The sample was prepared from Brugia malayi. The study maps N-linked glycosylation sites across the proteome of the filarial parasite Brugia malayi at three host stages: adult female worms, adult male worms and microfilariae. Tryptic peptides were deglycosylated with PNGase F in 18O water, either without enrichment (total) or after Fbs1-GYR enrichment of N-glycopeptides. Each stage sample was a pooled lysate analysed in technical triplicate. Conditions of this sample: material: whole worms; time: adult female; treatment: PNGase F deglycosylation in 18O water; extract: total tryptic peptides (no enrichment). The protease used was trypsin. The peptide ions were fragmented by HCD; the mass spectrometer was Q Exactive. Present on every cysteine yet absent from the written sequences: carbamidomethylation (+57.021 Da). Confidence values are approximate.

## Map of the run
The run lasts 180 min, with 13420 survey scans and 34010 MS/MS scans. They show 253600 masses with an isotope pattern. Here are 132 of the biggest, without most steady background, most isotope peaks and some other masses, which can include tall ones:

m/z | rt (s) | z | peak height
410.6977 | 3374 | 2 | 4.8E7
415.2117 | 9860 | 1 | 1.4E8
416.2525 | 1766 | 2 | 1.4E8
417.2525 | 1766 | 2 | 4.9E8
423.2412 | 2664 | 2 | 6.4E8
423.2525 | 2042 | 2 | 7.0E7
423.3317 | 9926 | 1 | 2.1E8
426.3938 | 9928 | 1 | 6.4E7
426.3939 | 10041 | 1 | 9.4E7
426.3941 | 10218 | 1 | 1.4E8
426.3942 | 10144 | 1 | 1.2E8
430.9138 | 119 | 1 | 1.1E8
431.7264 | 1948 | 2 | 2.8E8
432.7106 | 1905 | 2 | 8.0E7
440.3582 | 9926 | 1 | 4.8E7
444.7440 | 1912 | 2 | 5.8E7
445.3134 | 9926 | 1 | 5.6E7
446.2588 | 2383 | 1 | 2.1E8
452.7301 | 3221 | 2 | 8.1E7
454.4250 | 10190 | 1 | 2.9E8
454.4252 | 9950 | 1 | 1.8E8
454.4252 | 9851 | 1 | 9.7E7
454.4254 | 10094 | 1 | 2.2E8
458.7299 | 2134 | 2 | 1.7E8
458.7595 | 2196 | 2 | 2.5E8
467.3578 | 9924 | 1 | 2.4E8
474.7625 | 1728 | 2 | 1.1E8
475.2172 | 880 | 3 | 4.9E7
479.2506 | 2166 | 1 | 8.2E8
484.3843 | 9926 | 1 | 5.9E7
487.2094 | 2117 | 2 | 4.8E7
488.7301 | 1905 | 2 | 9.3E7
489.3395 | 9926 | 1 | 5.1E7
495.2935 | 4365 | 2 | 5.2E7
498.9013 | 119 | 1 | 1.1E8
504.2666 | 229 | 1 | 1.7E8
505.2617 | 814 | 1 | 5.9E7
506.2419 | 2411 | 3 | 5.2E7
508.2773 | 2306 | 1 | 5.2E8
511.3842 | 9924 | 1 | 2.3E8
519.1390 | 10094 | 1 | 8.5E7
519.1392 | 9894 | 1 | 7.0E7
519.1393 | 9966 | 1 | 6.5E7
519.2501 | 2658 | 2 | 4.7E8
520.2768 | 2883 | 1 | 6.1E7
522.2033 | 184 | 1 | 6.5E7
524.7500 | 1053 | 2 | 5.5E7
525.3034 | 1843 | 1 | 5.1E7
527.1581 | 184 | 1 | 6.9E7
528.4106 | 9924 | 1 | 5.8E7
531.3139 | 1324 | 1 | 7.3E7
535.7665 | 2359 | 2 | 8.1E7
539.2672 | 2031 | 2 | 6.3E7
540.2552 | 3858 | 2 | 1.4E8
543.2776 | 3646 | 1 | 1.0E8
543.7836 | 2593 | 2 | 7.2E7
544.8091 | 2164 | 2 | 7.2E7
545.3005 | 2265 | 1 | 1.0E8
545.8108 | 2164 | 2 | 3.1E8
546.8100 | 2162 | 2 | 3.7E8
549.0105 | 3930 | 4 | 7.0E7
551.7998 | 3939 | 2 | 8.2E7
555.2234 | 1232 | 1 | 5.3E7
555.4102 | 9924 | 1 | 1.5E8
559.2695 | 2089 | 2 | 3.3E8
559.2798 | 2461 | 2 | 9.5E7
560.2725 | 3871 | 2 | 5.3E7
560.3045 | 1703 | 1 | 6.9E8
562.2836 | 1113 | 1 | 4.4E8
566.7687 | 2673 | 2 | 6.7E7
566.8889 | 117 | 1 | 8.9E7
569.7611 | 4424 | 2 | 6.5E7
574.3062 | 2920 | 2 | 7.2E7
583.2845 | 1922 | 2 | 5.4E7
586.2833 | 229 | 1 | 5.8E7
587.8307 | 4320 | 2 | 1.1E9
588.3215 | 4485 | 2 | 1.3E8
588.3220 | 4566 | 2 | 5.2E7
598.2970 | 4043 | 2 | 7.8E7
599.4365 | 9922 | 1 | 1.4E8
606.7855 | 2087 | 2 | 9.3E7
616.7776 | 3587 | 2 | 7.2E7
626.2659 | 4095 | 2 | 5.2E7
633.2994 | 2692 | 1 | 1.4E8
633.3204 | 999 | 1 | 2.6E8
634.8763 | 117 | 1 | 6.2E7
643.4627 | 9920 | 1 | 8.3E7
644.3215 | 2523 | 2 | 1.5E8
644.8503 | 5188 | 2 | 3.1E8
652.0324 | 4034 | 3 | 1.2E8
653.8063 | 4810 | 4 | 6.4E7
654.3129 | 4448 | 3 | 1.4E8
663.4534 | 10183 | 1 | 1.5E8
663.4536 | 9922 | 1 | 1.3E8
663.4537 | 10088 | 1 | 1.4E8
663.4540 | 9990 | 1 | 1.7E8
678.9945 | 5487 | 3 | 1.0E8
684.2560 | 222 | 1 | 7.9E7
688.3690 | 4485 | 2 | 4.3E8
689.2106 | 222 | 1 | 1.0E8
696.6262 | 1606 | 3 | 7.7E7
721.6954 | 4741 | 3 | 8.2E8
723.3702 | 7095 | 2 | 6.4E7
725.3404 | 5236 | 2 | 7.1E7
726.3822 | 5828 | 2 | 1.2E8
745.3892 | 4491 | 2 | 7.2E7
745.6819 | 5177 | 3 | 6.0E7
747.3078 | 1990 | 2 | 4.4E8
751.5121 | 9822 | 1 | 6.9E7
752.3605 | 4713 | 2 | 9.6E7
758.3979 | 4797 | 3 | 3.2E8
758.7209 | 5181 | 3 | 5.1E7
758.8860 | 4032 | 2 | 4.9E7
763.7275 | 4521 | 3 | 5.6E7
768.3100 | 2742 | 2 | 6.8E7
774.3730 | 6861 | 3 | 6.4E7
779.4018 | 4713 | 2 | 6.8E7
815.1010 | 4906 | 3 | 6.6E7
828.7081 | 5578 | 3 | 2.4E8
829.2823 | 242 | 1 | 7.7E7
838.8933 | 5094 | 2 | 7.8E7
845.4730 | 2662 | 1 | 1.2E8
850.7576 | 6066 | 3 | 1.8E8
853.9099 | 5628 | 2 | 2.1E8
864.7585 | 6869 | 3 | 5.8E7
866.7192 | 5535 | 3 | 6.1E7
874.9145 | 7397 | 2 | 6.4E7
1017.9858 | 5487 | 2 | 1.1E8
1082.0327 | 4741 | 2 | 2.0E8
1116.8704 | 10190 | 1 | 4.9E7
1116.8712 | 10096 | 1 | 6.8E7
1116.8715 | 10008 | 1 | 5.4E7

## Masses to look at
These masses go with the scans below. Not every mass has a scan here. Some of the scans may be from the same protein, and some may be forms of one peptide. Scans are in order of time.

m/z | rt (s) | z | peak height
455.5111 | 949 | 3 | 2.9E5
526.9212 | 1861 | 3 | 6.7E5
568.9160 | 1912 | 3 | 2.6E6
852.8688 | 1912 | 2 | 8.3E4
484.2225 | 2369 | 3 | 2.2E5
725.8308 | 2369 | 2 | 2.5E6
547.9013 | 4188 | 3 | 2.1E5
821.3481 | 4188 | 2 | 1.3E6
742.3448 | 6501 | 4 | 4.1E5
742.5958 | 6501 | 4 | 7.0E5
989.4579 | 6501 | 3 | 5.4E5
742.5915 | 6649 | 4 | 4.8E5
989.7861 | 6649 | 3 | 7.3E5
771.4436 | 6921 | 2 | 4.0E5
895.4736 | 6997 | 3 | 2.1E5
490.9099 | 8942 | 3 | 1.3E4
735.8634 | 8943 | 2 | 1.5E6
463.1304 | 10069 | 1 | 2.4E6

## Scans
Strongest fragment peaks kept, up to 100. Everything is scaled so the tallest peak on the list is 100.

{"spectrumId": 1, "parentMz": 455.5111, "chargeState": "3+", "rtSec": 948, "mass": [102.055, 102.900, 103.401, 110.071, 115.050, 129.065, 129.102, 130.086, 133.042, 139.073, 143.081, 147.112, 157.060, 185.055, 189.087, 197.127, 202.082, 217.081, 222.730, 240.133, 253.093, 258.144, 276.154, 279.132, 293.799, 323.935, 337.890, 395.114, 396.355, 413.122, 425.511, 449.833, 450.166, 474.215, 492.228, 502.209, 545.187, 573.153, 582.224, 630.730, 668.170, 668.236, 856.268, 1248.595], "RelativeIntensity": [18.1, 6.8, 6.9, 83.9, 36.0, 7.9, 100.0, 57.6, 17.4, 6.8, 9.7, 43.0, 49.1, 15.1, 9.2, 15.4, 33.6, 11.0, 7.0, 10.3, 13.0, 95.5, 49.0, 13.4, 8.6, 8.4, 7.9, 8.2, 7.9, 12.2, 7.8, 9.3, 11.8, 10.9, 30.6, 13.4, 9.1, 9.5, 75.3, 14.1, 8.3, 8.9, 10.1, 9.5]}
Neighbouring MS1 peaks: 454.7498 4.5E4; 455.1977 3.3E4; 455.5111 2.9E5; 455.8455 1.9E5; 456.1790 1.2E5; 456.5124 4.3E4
Candidate peptides: {"SNCDHCVTDEK": "very strong, 99%"}
Matched peaks: 102.055 Imm-E | 110.071 Imm-H | 129.102 y1-18 | 130.086 y1-17 | 133.042 Imm-C(cam) | 147.112 y1 | 185.055 b2-17 | 189.087 internal-TD-28 | 202.082 b2 | 217.081 internal-TD | 253.093 internal-DH | 258.144 y2-18 | 276.154 y2 | 413.122 internal-CDH | 449.833 precursor-17^3 | 450.166 precursor-17^3 isotope | 474.215 y4-18 | 492.228 y4 | 502.209 y8^2 | 545.187 b9^2 | 573.153 internal-CDHC | 582.224 y9^2 | 630.730 y10-17^2 | 856.268 b7-17

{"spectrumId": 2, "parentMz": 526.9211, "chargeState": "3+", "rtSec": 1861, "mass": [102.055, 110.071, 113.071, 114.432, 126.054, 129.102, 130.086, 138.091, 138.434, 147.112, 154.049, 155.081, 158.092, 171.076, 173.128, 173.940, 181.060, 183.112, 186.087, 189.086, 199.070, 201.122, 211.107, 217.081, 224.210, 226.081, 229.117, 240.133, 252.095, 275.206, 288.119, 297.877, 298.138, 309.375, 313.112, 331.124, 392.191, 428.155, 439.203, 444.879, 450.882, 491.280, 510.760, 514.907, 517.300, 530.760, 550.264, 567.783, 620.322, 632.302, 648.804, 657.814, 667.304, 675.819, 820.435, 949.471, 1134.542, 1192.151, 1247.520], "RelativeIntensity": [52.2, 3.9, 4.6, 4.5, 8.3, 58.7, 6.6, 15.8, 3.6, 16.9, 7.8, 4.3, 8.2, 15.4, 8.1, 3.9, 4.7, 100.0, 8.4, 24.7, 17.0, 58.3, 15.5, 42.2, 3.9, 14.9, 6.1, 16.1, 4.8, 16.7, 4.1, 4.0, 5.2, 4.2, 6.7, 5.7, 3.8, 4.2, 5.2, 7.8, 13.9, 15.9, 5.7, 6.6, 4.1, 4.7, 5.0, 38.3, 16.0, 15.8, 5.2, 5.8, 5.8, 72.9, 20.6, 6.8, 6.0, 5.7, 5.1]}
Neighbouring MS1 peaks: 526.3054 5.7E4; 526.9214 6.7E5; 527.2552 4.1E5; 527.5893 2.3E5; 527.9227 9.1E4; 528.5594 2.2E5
Candidate peptides: {"EVSENAESLESEKK": "very strong, 99%"}
Matched peaks: 102.055 a1 | 129.102 y1-18 | 130.086 y1-17 | 147.112 y1 | 158.092 internal-NA-28 | 186.087 internal-NA | 189.086 internal-SE-28 | 199.070 internal-SE-18 | 201.122 a2 | 211.107 b2-18 | 217.081 internal-SE | 229.117 b2 | 275.206 y2 | 288.119 internal-AES | 298.138 b3-18 | 313.112 internal-SEN-18 | 331.124 internal-SEN | 450.882 y12^3 | 491.280 y4 | 510.760 y9^2 | 567.783 y10^2 | 620.322 y5 | 632.302 y11^2 | 667.304 y12-17^2 | 675.819 y12^2 | 820.435 y7 | 949.471 y8

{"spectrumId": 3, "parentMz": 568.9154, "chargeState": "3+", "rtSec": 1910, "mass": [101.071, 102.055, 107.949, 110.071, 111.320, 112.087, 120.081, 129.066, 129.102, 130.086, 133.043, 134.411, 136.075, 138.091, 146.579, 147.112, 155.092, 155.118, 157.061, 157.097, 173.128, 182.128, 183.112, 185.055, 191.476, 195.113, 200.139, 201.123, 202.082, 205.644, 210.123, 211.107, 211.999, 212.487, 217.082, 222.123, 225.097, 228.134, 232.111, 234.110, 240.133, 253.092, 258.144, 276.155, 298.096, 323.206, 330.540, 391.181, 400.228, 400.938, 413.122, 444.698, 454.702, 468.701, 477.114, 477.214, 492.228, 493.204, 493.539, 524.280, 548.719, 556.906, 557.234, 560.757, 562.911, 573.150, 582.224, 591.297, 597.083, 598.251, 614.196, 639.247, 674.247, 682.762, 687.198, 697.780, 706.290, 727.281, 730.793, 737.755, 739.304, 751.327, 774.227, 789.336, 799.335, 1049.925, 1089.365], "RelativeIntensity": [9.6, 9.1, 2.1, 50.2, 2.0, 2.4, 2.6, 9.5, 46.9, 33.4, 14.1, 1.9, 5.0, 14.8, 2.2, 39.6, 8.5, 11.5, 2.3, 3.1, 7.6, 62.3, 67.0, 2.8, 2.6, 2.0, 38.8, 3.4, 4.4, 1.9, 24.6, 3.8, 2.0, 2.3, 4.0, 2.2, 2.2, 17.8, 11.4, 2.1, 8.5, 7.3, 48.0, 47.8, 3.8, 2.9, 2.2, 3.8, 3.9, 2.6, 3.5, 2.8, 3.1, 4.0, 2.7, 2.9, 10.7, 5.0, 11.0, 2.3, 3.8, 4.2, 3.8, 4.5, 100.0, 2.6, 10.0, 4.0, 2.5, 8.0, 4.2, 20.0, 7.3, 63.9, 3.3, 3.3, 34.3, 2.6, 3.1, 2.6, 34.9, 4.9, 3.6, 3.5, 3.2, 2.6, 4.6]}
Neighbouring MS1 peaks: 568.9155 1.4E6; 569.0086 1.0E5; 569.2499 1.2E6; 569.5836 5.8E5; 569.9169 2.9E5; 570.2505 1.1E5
Relative to scan 1, the neutral mass is about 340.21 Da heavier. Shared peaks include that scan's y1, y2, y4 and y9^2.
Candidate peptides: {"QVLSNCDHCVTDEK": "very strong, 99%"}
Matched peaks: 101.071 a1 | 102.055 Imm-E | 110.071 Imm-H | 129.102 y1-18 | 130.086 y1-17 | 133.043 Imm-C(cam) | 147.112 y1 | 173.128 internal-LS-28 | 183.112 internal-LS-18 | 200.139 a2 | 201.123 internal-LS | 202.082 internal-SN | 210.123 b2-18 | 211.107 b2-17 | 217.082 internal-TD | 225.097 internal-DH-28 | 228.134 b2 | 253.092 internal-DH | 258.144 y2-18 | 276.155 y2 | 298.096 internal-HC | 323.206 b3-18 | 391.181 y3 | 413.122 internal-CDH | 444.698 y7^2 | 468.701 b8-18^2 | 492.228 y4 | 493.204 y8-18^2 | 524.280 b5-18 | 548.719 b9-18^2 | 562.911 precursor-18^3 | 573.150 internal-CDHC | 582.224 y9^2 | 591.297 y5 | 598.251 b10-18^2 | 639.247 y10^2 | 674.247 y11-17^2 | 682.762 y11^2 | 706.290 b12-18^2 | 730.793 y12-17^2 | 739.304 y12^2 | 751.327 y6 | 799.335 b7-18

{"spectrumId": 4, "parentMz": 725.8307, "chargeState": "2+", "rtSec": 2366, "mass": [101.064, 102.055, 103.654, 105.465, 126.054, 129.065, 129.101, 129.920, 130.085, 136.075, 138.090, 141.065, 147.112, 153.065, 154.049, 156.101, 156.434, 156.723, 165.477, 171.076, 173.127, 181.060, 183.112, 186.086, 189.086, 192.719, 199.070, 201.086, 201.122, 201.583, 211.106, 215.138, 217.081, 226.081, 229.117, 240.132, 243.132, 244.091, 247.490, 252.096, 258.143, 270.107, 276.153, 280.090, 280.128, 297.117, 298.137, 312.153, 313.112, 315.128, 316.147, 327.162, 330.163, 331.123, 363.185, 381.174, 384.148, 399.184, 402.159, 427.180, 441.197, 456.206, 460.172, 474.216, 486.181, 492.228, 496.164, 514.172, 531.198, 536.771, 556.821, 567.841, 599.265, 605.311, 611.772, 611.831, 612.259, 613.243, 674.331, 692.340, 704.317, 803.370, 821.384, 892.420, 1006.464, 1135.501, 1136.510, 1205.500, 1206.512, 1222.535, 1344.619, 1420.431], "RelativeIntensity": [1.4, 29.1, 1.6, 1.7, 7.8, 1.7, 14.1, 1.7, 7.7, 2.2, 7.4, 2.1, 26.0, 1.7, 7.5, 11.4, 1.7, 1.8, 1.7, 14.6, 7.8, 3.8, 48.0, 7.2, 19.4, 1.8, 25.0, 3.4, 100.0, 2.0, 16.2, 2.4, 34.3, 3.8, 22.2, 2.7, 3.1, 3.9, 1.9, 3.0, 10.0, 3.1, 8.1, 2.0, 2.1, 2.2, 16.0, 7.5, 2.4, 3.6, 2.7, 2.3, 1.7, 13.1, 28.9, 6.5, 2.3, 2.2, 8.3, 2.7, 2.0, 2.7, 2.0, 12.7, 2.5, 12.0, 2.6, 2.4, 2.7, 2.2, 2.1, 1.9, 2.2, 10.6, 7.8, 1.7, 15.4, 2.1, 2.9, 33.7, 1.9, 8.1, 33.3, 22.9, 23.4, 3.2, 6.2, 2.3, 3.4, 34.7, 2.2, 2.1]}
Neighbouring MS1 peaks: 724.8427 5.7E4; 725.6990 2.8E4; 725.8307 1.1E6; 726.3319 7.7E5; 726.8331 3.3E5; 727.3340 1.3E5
Relative to scan 2, this peptide measures about 128.09 Da lighter. Recurring here: scan 2's b2 and y1. Moved by the same mass, divided by the ion's charge: scan 2's y4 to 363.185 (y3 here), y5 to 492.228 (y4 here), y7 to 692.340 (y6 here), y8 to 821.384 (y7 here), y12^2 to 611.772 (y11^2 here).
Candidate peptides: {"EVSENAESLESEK": "very strong, 99%"}
Matched peaks: 102.055 a1 | 129.101 y1-18 | 130.085 y1-17 | 147.112 y1 | 186.086 internal-NA | 189.086 internal-SE-28 | 199.070 internal-SE-18 | 201.086 internal-AE | 201.122 a2 | 211.106 b2-18 | 215.138 internal-LE-28 | 217.081 internal-SE | 226.081 internal-EN-18 | 229.117 b2 | 243.132 internal-LE | 244.091 internal-EN | 258.143 y2-18 | 276.153 y2 | 297.117 internal-ENA-18 | 298.137 b3-18 | 312.153 internal-ESL-18 | 313.112 internal-SEN-18 | 315.128 internal-ENA | 316.147 b3 | 330.163 internal-ESL | 331.123 internal-SEN | 363.185 y3 | 402.159 internal-SENA | 427.180 b4-18 | 474.216 y4-18 | 492.228 y4 | 605.311 y5 | 611.772 y11^2 | 612.259 b6-18 | 613.243 b6-17 | 674.331 y6-18 | 692.340 y6 | 803.370 y7-18 | 821.384 y7 | 892.420 y8 | 1006.464 y9 | 1135.501 y10 | 1205.500 y11-17 | 1206.512 y11-17 isotope | 1222.535 y11

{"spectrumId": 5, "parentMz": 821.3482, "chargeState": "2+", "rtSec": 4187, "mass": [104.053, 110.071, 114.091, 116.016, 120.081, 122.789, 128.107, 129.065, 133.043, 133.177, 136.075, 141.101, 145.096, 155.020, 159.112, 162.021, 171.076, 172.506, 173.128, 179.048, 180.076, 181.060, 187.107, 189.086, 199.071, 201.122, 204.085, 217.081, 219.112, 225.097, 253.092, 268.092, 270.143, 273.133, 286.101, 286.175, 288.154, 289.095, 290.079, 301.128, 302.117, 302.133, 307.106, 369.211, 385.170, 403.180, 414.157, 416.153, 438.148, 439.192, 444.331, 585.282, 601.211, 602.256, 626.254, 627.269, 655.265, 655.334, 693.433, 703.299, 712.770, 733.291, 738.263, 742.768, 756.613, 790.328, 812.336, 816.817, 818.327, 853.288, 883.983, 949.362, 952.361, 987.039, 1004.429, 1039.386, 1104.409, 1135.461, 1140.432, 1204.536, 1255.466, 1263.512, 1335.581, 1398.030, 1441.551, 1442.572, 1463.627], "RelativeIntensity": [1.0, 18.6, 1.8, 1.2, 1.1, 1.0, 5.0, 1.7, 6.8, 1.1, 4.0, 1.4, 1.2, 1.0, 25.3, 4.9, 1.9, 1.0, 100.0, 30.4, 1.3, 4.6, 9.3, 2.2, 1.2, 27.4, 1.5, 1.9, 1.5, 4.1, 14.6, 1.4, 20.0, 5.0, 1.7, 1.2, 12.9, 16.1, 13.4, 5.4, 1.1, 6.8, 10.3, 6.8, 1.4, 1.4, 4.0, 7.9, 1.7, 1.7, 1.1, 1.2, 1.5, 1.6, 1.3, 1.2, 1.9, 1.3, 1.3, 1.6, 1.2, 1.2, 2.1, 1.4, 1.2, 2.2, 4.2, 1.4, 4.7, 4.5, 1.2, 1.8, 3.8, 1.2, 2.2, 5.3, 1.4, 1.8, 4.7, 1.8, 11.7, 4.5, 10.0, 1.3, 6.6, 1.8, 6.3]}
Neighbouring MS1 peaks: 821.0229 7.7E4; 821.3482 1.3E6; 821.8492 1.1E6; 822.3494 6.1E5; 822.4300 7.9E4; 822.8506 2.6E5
Candidate peptides: {"SISVDTSVDHYMQC": "very strong, 99%"}
Matched peaks: 104.053 Imm-M | 110.071 Imm-H | 133.043 Imm-C(cam) | 136.075 Imm-Y | 159.112 internal-SV-28 | 171.076 internal-TS-18 | 173.128 a2 | 179.048 y1 | 187.107 internal-SV | 189.086 internal-TS | 199.071 internal-DT-18 | 201.122 b2 | 217.081 internal-DT | 225.097 internal-DH-28 | 253.092 internal-DH | 270.143 b3-18 | 273.133 internal-HY-28 | 288.154 b3 | 289.095 y2-18 | 290.079 y2-17 | 301.128 internal-HY | 302.133 internal-SVD | 307.106 y2 | 369.211 b4-18 | 403.180 internal-SVDT | 416.153 internal-DHY | 438.148 y3 | 439.192 internal-SVDH | 585.282 b6-18 | 601.211 y4 | 712.770 y12-17^2 | 738.263 y5 | 812.336 precursor-18^2 | 853.288 y6 | 952.361 y7 | 1039.386 y8 | 1140.432 y9 | 1204.536 b11 | 1255.466 y10 | 1335.581 b12 | 1441.551 y12 | 1463.627 b13

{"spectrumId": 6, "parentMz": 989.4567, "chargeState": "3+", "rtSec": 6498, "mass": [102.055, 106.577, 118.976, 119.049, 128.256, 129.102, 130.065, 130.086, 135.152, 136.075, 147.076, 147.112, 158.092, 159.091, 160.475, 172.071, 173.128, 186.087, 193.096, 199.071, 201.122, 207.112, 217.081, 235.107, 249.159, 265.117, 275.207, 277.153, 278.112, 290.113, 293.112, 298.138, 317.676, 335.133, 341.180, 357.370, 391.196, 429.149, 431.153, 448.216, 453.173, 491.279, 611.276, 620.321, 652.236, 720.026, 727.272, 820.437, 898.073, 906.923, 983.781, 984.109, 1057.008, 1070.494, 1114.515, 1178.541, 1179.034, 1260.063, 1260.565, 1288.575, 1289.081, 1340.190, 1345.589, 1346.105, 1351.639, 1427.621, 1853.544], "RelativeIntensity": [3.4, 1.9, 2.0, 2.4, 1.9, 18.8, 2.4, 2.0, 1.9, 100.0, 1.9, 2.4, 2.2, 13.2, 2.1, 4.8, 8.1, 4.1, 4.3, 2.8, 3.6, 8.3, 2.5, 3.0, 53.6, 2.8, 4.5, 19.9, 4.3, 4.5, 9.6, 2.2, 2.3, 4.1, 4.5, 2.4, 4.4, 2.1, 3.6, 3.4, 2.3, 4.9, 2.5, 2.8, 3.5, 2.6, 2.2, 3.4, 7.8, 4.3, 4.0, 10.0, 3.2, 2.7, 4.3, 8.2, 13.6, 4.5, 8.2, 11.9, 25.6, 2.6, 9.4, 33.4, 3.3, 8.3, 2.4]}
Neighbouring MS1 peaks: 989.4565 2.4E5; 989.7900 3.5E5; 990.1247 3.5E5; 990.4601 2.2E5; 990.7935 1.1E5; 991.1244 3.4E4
Compared with scan 2, the neutral mass is about 1387.61 Da heavier. Recurring here: that scan's y1, y2, y4, y5 and y7.
Candidate peptides: {"IYNGYEDWIAYEVSENAESLESEKK": "strong, 90%"}
Matched peaks: 102.055 Imm-E | 129.102 y1-18 | 130.086 y1-17 | 136.075 Imm-Y | 147.112 y1 | 158.092 internal-NA-28 | 159.091 Imm-W | 172.071 internal-NG | 173.128 internal-SL-28 | 186.087 internal-NA | 199.071 internal-SE-18 | 201.122 internal-SL | 207.112 internal-AY-28 | 217.081 internal-SE | 235.107 internal-AY | 249.159 a2 | 265.117 internal-YE-28 | 275.207 y2 | 277.153 b2 | 278.112 internal-YN | 293.112 internal-YE | 335.133 internal-YNG | 391.196 b3 | 431.153 internal-EDW | 448.216 b4 | 491.279 y4 | 611.276 b5 | 620.321 y5 | 820.437 y7 | 906.923 y16^2 | 983.781 precursor-17^3 | 984.109 precursor-17^3 isotope | 1178.541 y20^2 | 1179.034 y20^2 isotope | 1260.063 y21^2 | 1260.565 y21^2 isotope | 1288.575 y22^2 | 1289.081 y22^2 isotope | 1345.589 y23^2

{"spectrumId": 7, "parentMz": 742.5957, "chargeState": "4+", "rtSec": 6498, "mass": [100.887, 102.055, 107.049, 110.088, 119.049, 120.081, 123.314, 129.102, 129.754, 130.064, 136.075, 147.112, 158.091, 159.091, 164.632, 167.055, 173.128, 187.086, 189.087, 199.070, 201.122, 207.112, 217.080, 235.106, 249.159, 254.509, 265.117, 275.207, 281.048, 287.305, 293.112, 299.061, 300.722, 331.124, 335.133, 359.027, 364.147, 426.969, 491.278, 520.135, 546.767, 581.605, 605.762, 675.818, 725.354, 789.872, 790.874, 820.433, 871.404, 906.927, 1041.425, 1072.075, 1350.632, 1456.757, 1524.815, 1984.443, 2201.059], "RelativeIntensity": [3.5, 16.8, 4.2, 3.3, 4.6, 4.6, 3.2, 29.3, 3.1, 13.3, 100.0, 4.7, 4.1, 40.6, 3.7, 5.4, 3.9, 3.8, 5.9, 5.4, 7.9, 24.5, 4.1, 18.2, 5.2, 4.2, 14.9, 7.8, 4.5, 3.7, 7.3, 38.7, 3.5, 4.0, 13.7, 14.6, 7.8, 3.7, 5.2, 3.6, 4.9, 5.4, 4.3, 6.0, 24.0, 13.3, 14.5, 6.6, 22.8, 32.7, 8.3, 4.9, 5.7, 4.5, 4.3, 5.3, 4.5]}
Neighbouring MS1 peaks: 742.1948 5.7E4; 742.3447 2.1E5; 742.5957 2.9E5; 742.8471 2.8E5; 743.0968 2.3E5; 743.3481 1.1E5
Candidate peptides: {"IYNGYEDWIAYEVSENAESLESEKK with an M+1 precursor": "strong, 90%"}
Matched peaks: 102.055 Imm-E | 129.102 y1-18 | 136.075 Imm-Y | 147.112 y1 | 159.091 Imm-W | 173.128 internal-SL-28 | 189.087 internal-SE-28 | 199.070 internal-SE-18 | 201.122 internal-SL | 207.112 internal-AY-28 | 217.080 internal-SE | 235.106 internal-AY | 249.159 a2 | 265.117 internal-YE-28 | 275.207 y2 | 293.112 internal-YE | 331.124 internal-SEN | 335.133 internal-YNG | 364.147 internal-AYE | 491.278 y4 | 675.818 y12^2 | 725.354 y13^2 | 789.872 y14^2 | 820.433 y7 | 871.404 y15^2 | 906.927 y16^2 | 1041.425 b8 | 1350.632 y12

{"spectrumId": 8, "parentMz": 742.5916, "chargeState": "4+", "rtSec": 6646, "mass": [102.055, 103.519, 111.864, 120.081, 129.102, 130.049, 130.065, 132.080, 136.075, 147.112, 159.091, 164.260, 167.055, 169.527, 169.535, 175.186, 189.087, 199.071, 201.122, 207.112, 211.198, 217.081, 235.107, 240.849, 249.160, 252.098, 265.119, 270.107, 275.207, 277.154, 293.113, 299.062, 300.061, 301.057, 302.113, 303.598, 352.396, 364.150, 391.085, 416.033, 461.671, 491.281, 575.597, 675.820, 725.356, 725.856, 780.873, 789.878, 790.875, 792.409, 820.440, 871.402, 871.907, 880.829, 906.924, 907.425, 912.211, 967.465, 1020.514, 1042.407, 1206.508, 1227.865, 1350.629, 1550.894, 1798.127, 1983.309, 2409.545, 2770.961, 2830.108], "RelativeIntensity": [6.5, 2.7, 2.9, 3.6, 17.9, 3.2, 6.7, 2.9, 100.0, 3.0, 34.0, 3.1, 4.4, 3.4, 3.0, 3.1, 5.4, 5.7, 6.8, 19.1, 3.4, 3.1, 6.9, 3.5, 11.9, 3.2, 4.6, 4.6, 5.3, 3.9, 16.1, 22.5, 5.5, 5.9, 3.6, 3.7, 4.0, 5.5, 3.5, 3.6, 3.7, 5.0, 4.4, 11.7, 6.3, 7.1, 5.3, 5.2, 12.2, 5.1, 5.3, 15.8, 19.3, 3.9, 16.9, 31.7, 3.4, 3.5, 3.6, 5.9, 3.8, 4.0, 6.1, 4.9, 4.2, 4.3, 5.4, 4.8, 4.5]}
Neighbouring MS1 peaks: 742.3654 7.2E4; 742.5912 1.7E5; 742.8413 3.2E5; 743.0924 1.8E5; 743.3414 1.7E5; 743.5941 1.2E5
Compared with scan 6, this peptide measures about 0.99 Da heavier. Recurring here: that scan's b2, y1, y2, y4, y7 and y16^2.
Candidate peptides: {"IYN(+0.98)GYEDWIAYEVSENAESLESEKK": "strong, 90%"}
Matched peaks: 102.055 Imm-E | 129.102 y1-18 | 136.075 Imm-Y | 147.112 y1 | 159.091 Imm-W | 189.087 internal-SE-28 | 199.071 internal-SE-18 | 201.122 internal-SL | 207.112 internal-AY-28 | 217.081 internal-SE | 235.107 internal-AY | 249.160 a2 | 265.119 internal-YE-28 | 275.207 y2 | 277.154 b2 | 293.113 internal-YE | 302.113 internal-DW | 364.150 internal-AYE | 491.281 y4 | 675.820 y12^2 | 725.356 y13^2 | 725.856 y13^2 isotope | 780.873 y14-18^2 | 789.878 y14^2 | 820.440 y7 | 871.402 y15^2 | 871.907 y15^2 isotope | 906.924 y16^2 | 907.425 y16^2 isotope | 1020.514 y9 | 1042.407 b8 | 1350.629 y12

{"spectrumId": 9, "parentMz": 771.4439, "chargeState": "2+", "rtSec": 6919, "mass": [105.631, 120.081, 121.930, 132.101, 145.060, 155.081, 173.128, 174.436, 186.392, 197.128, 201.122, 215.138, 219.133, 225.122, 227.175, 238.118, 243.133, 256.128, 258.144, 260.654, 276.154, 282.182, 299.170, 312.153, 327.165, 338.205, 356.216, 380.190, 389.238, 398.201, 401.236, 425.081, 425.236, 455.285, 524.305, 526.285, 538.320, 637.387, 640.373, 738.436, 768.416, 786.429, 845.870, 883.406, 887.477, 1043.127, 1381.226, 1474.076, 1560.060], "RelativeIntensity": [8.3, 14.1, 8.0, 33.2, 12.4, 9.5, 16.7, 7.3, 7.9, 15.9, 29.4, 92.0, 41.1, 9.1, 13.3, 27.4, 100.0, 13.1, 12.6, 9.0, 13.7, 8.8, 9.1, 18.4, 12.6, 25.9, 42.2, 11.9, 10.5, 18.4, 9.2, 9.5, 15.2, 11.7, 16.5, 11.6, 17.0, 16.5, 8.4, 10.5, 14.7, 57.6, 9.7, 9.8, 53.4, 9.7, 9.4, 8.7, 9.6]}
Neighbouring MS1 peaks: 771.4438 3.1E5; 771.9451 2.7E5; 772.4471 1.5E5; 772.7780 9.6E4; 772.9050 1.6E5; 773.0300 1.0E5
Candidate peptides: {"ELIVSITPGTAAIGSL": "very strong, 99%"}
Matched peaks: 132.101 y1 | 145.060 internal-GS | 155.081 internal-PG | 201.122 y2-18 | 215.138 a2 | 219.133 y2 | 225.122 b2-18 | 227.175 internal-LI | 238.118 internal-TPG-18 | 243.133 b2 | 256.128 internal-TPG | 258.144 y3-18 | 276.154 y3 | 327.165 internal-PGTA | 338.205 b3-18 | 356.216 b3 | 389.238 y4 | 398.201 internal-PGTAA | 401.236 internal-VSIT | 455.285 b4 | 524.305 b5-18 | 637.387 b6-18 | 738.436 b7-18 | 768.416 y9-18 | 786.429 y9 | 887.477 y10

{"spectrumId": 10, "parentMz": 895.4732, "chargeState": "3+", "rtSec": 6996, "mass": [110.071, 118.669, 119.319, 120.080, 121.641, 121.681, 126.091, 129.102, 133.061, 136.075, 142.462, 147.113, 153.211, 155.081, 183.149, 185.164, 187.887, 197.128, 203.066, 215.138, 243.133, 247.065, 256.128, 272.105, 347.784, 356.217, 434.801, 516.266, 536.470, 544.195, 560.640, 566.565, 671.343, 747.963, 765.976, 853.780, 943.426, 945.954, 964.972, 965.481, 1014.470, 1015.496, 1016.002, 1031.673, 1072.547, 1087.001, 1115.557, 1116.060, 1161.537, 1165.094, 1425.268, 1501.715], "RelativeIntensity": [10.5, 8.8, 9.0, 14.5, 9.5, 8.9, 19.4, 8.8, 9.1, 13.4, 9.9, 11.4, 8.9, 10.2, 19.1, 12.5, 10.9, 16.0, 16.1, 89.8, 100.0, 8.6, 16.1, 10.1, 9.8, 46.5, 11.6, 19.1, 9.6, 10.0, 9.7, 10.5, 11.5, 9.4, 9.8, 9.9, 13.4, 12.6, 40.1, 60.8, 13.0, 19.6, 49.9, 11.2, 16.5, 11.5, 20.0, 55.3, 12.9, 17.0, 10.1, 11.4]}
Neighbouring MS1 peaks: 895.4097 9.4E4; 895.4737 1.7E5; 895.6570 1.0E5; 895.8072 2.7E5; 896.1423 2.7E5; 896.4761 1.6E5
Candidate peptides: {"ELIVSITPGTAAIGSLFAGPASDHFGR": "strong, 90%"}
Matched peaks: 110.071 Imm-H | 120.080 Imm-F | 155.081 internal-PG | 203.066 internal-SD | 215.138 a2 | 243.133 b2 | 256.128 internal-TPG | 356.217 b3 | 516.266 y4 | 943.426 y9 | 964.972 y20^2 | 965.481 y20^2 isotope | 1014.470 y10 | 1015.496 y21^2 | 1115.557 y23^2 | 1161.537 y11 | 1165.094 y24^2

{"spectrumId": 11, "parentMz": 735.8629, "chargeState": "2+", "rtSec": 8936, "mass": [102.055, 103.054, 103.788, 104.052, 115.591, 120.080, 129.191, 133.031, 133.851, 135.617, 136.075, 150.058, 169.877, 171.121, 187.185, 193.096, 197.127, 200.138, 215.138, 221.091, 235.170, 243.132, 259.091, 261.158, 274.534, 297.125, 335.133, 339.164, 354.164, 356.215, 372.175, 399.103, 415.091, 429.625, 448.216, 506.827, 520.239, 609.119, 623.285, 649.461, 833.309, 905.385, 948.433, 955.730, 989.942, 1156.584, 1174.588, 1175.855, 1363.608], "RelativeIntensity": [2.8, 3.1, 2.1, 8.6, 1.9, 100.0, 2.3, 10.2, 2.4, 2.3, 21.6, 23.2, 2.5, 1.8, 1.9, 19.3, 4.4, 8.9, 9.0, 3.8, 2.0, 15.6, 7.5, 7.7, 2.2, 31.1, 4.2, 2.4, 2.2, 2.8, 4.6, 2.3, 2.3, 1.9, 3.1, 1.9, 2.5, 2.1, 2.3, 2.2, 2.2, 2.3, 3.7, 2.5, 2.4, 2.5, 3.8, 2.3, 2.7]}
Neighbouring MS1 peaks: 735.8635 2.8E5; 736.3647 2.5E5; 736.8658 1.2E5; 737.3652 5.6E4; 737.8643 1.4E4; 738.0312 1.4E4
Candidate peptides: {"GYNIEEIELLFM": "very strong, 99%"}
Matched peaks: 102.055 Imm-E | 104.052 Imm-M | 120.080 Imm-F | 136.075 Imm-Y | 150.058 y1 | 193.096 a2 | 215.138 internal-IE-28 | 221.091 b2 | 243.132 internal-IE | 259.091 internal-EE | 261.158 internal-LF | 297.125 y2 | 335.133 b3 | 354.164 internal-IEE-18 | 356.215 internal-IEL | 372.175 internal-IEE | 448.216 b4 | 520.239 internal-YNIE | 948.433 b8 | 1156.584 b10-18 | 1174.588 b10

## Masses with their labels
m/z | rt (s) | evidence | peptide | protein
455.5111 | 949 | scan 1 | SNCDHCVTDEK | Bm5053 (A0A0H5SEQ6)
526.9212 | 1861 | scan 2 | EVSENAESLESEKK | Bm5053 (A0A0H5SEQ6)
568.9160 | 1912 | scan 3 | QVLSNCDHCVTDEK | Bm5053 (A0A0H5SEQ6)
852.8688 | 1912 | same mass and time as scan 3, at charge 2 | QVLSNCDHCVTDEK | Bm5053 (A0A0H5SEQ6)
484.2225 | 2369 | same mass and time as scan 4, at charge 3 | EVSENAESLESEK | Bm5053 (A0A0H5SEQ6)
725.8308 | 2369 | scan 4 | EVSENAESLESEK | Bm5053 (A0A0H5SEQ6)
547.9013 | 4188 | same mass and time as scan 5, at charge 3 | SISVDTSVDHYMQC | Bm5053 (A0A0H5SEQ6)
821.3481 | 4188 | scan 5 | SISVDTSVDHYMQC | Bm5053 (A0A0H5SEQ6)
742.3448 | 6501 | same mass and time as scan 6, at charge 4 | IYNGYEDWIAYEVSENAESLESEKK | Bm5053 (A0A0H5SEQ6)
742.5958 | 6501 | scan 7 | IYNGYEDWIAYEVSENAESLESEKK with an M+1 precursor | Bm5053 (A0A0H5SEQ6)
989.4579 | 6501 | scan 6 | IYNGYEDWIAYEVSENAESLESEKK | Bm5053 (A0A0H5SEQ6)
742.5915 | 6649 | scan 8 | IYN(+0.98)GYEDWIAYEVSENAESLESEKK | Bm5053 (A0A0H5SEQ6)
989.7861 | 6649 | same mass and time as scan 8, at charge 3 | IYN(+0.98)GYEDWIAYEVSENAESLESEKK | Bm5053 (A0A0H5SEQ6)
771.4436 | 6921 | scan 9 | ELIVSITPGTAAIGSL | Bm5053 (A0A0H5SEQ6)
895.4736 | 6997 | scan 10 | ELIVSITPGTAAIGSLFAGPASDHFGR | Bm5053 (A0A0H5SEQ6)
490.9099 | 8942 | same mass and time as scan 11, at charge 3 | GYNIEEIELLFM | Bm5053 (A0A0H5SEQ6)
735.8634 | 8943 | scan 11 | GYNIEEIELLFM | Bm5053 (A0A0H5SEQ6)
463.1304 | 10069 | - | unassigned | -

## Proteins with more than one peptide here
- Scans 1, 2, 3, 4, 5, 6, 7, 8, 9, 10 and 11: 9 peptides of Bm5053 (Bm5053, A0A0H5SEQ6). These scans cover residues 72-98, 235-259, 384-411 and 555-566 of its 602 residues.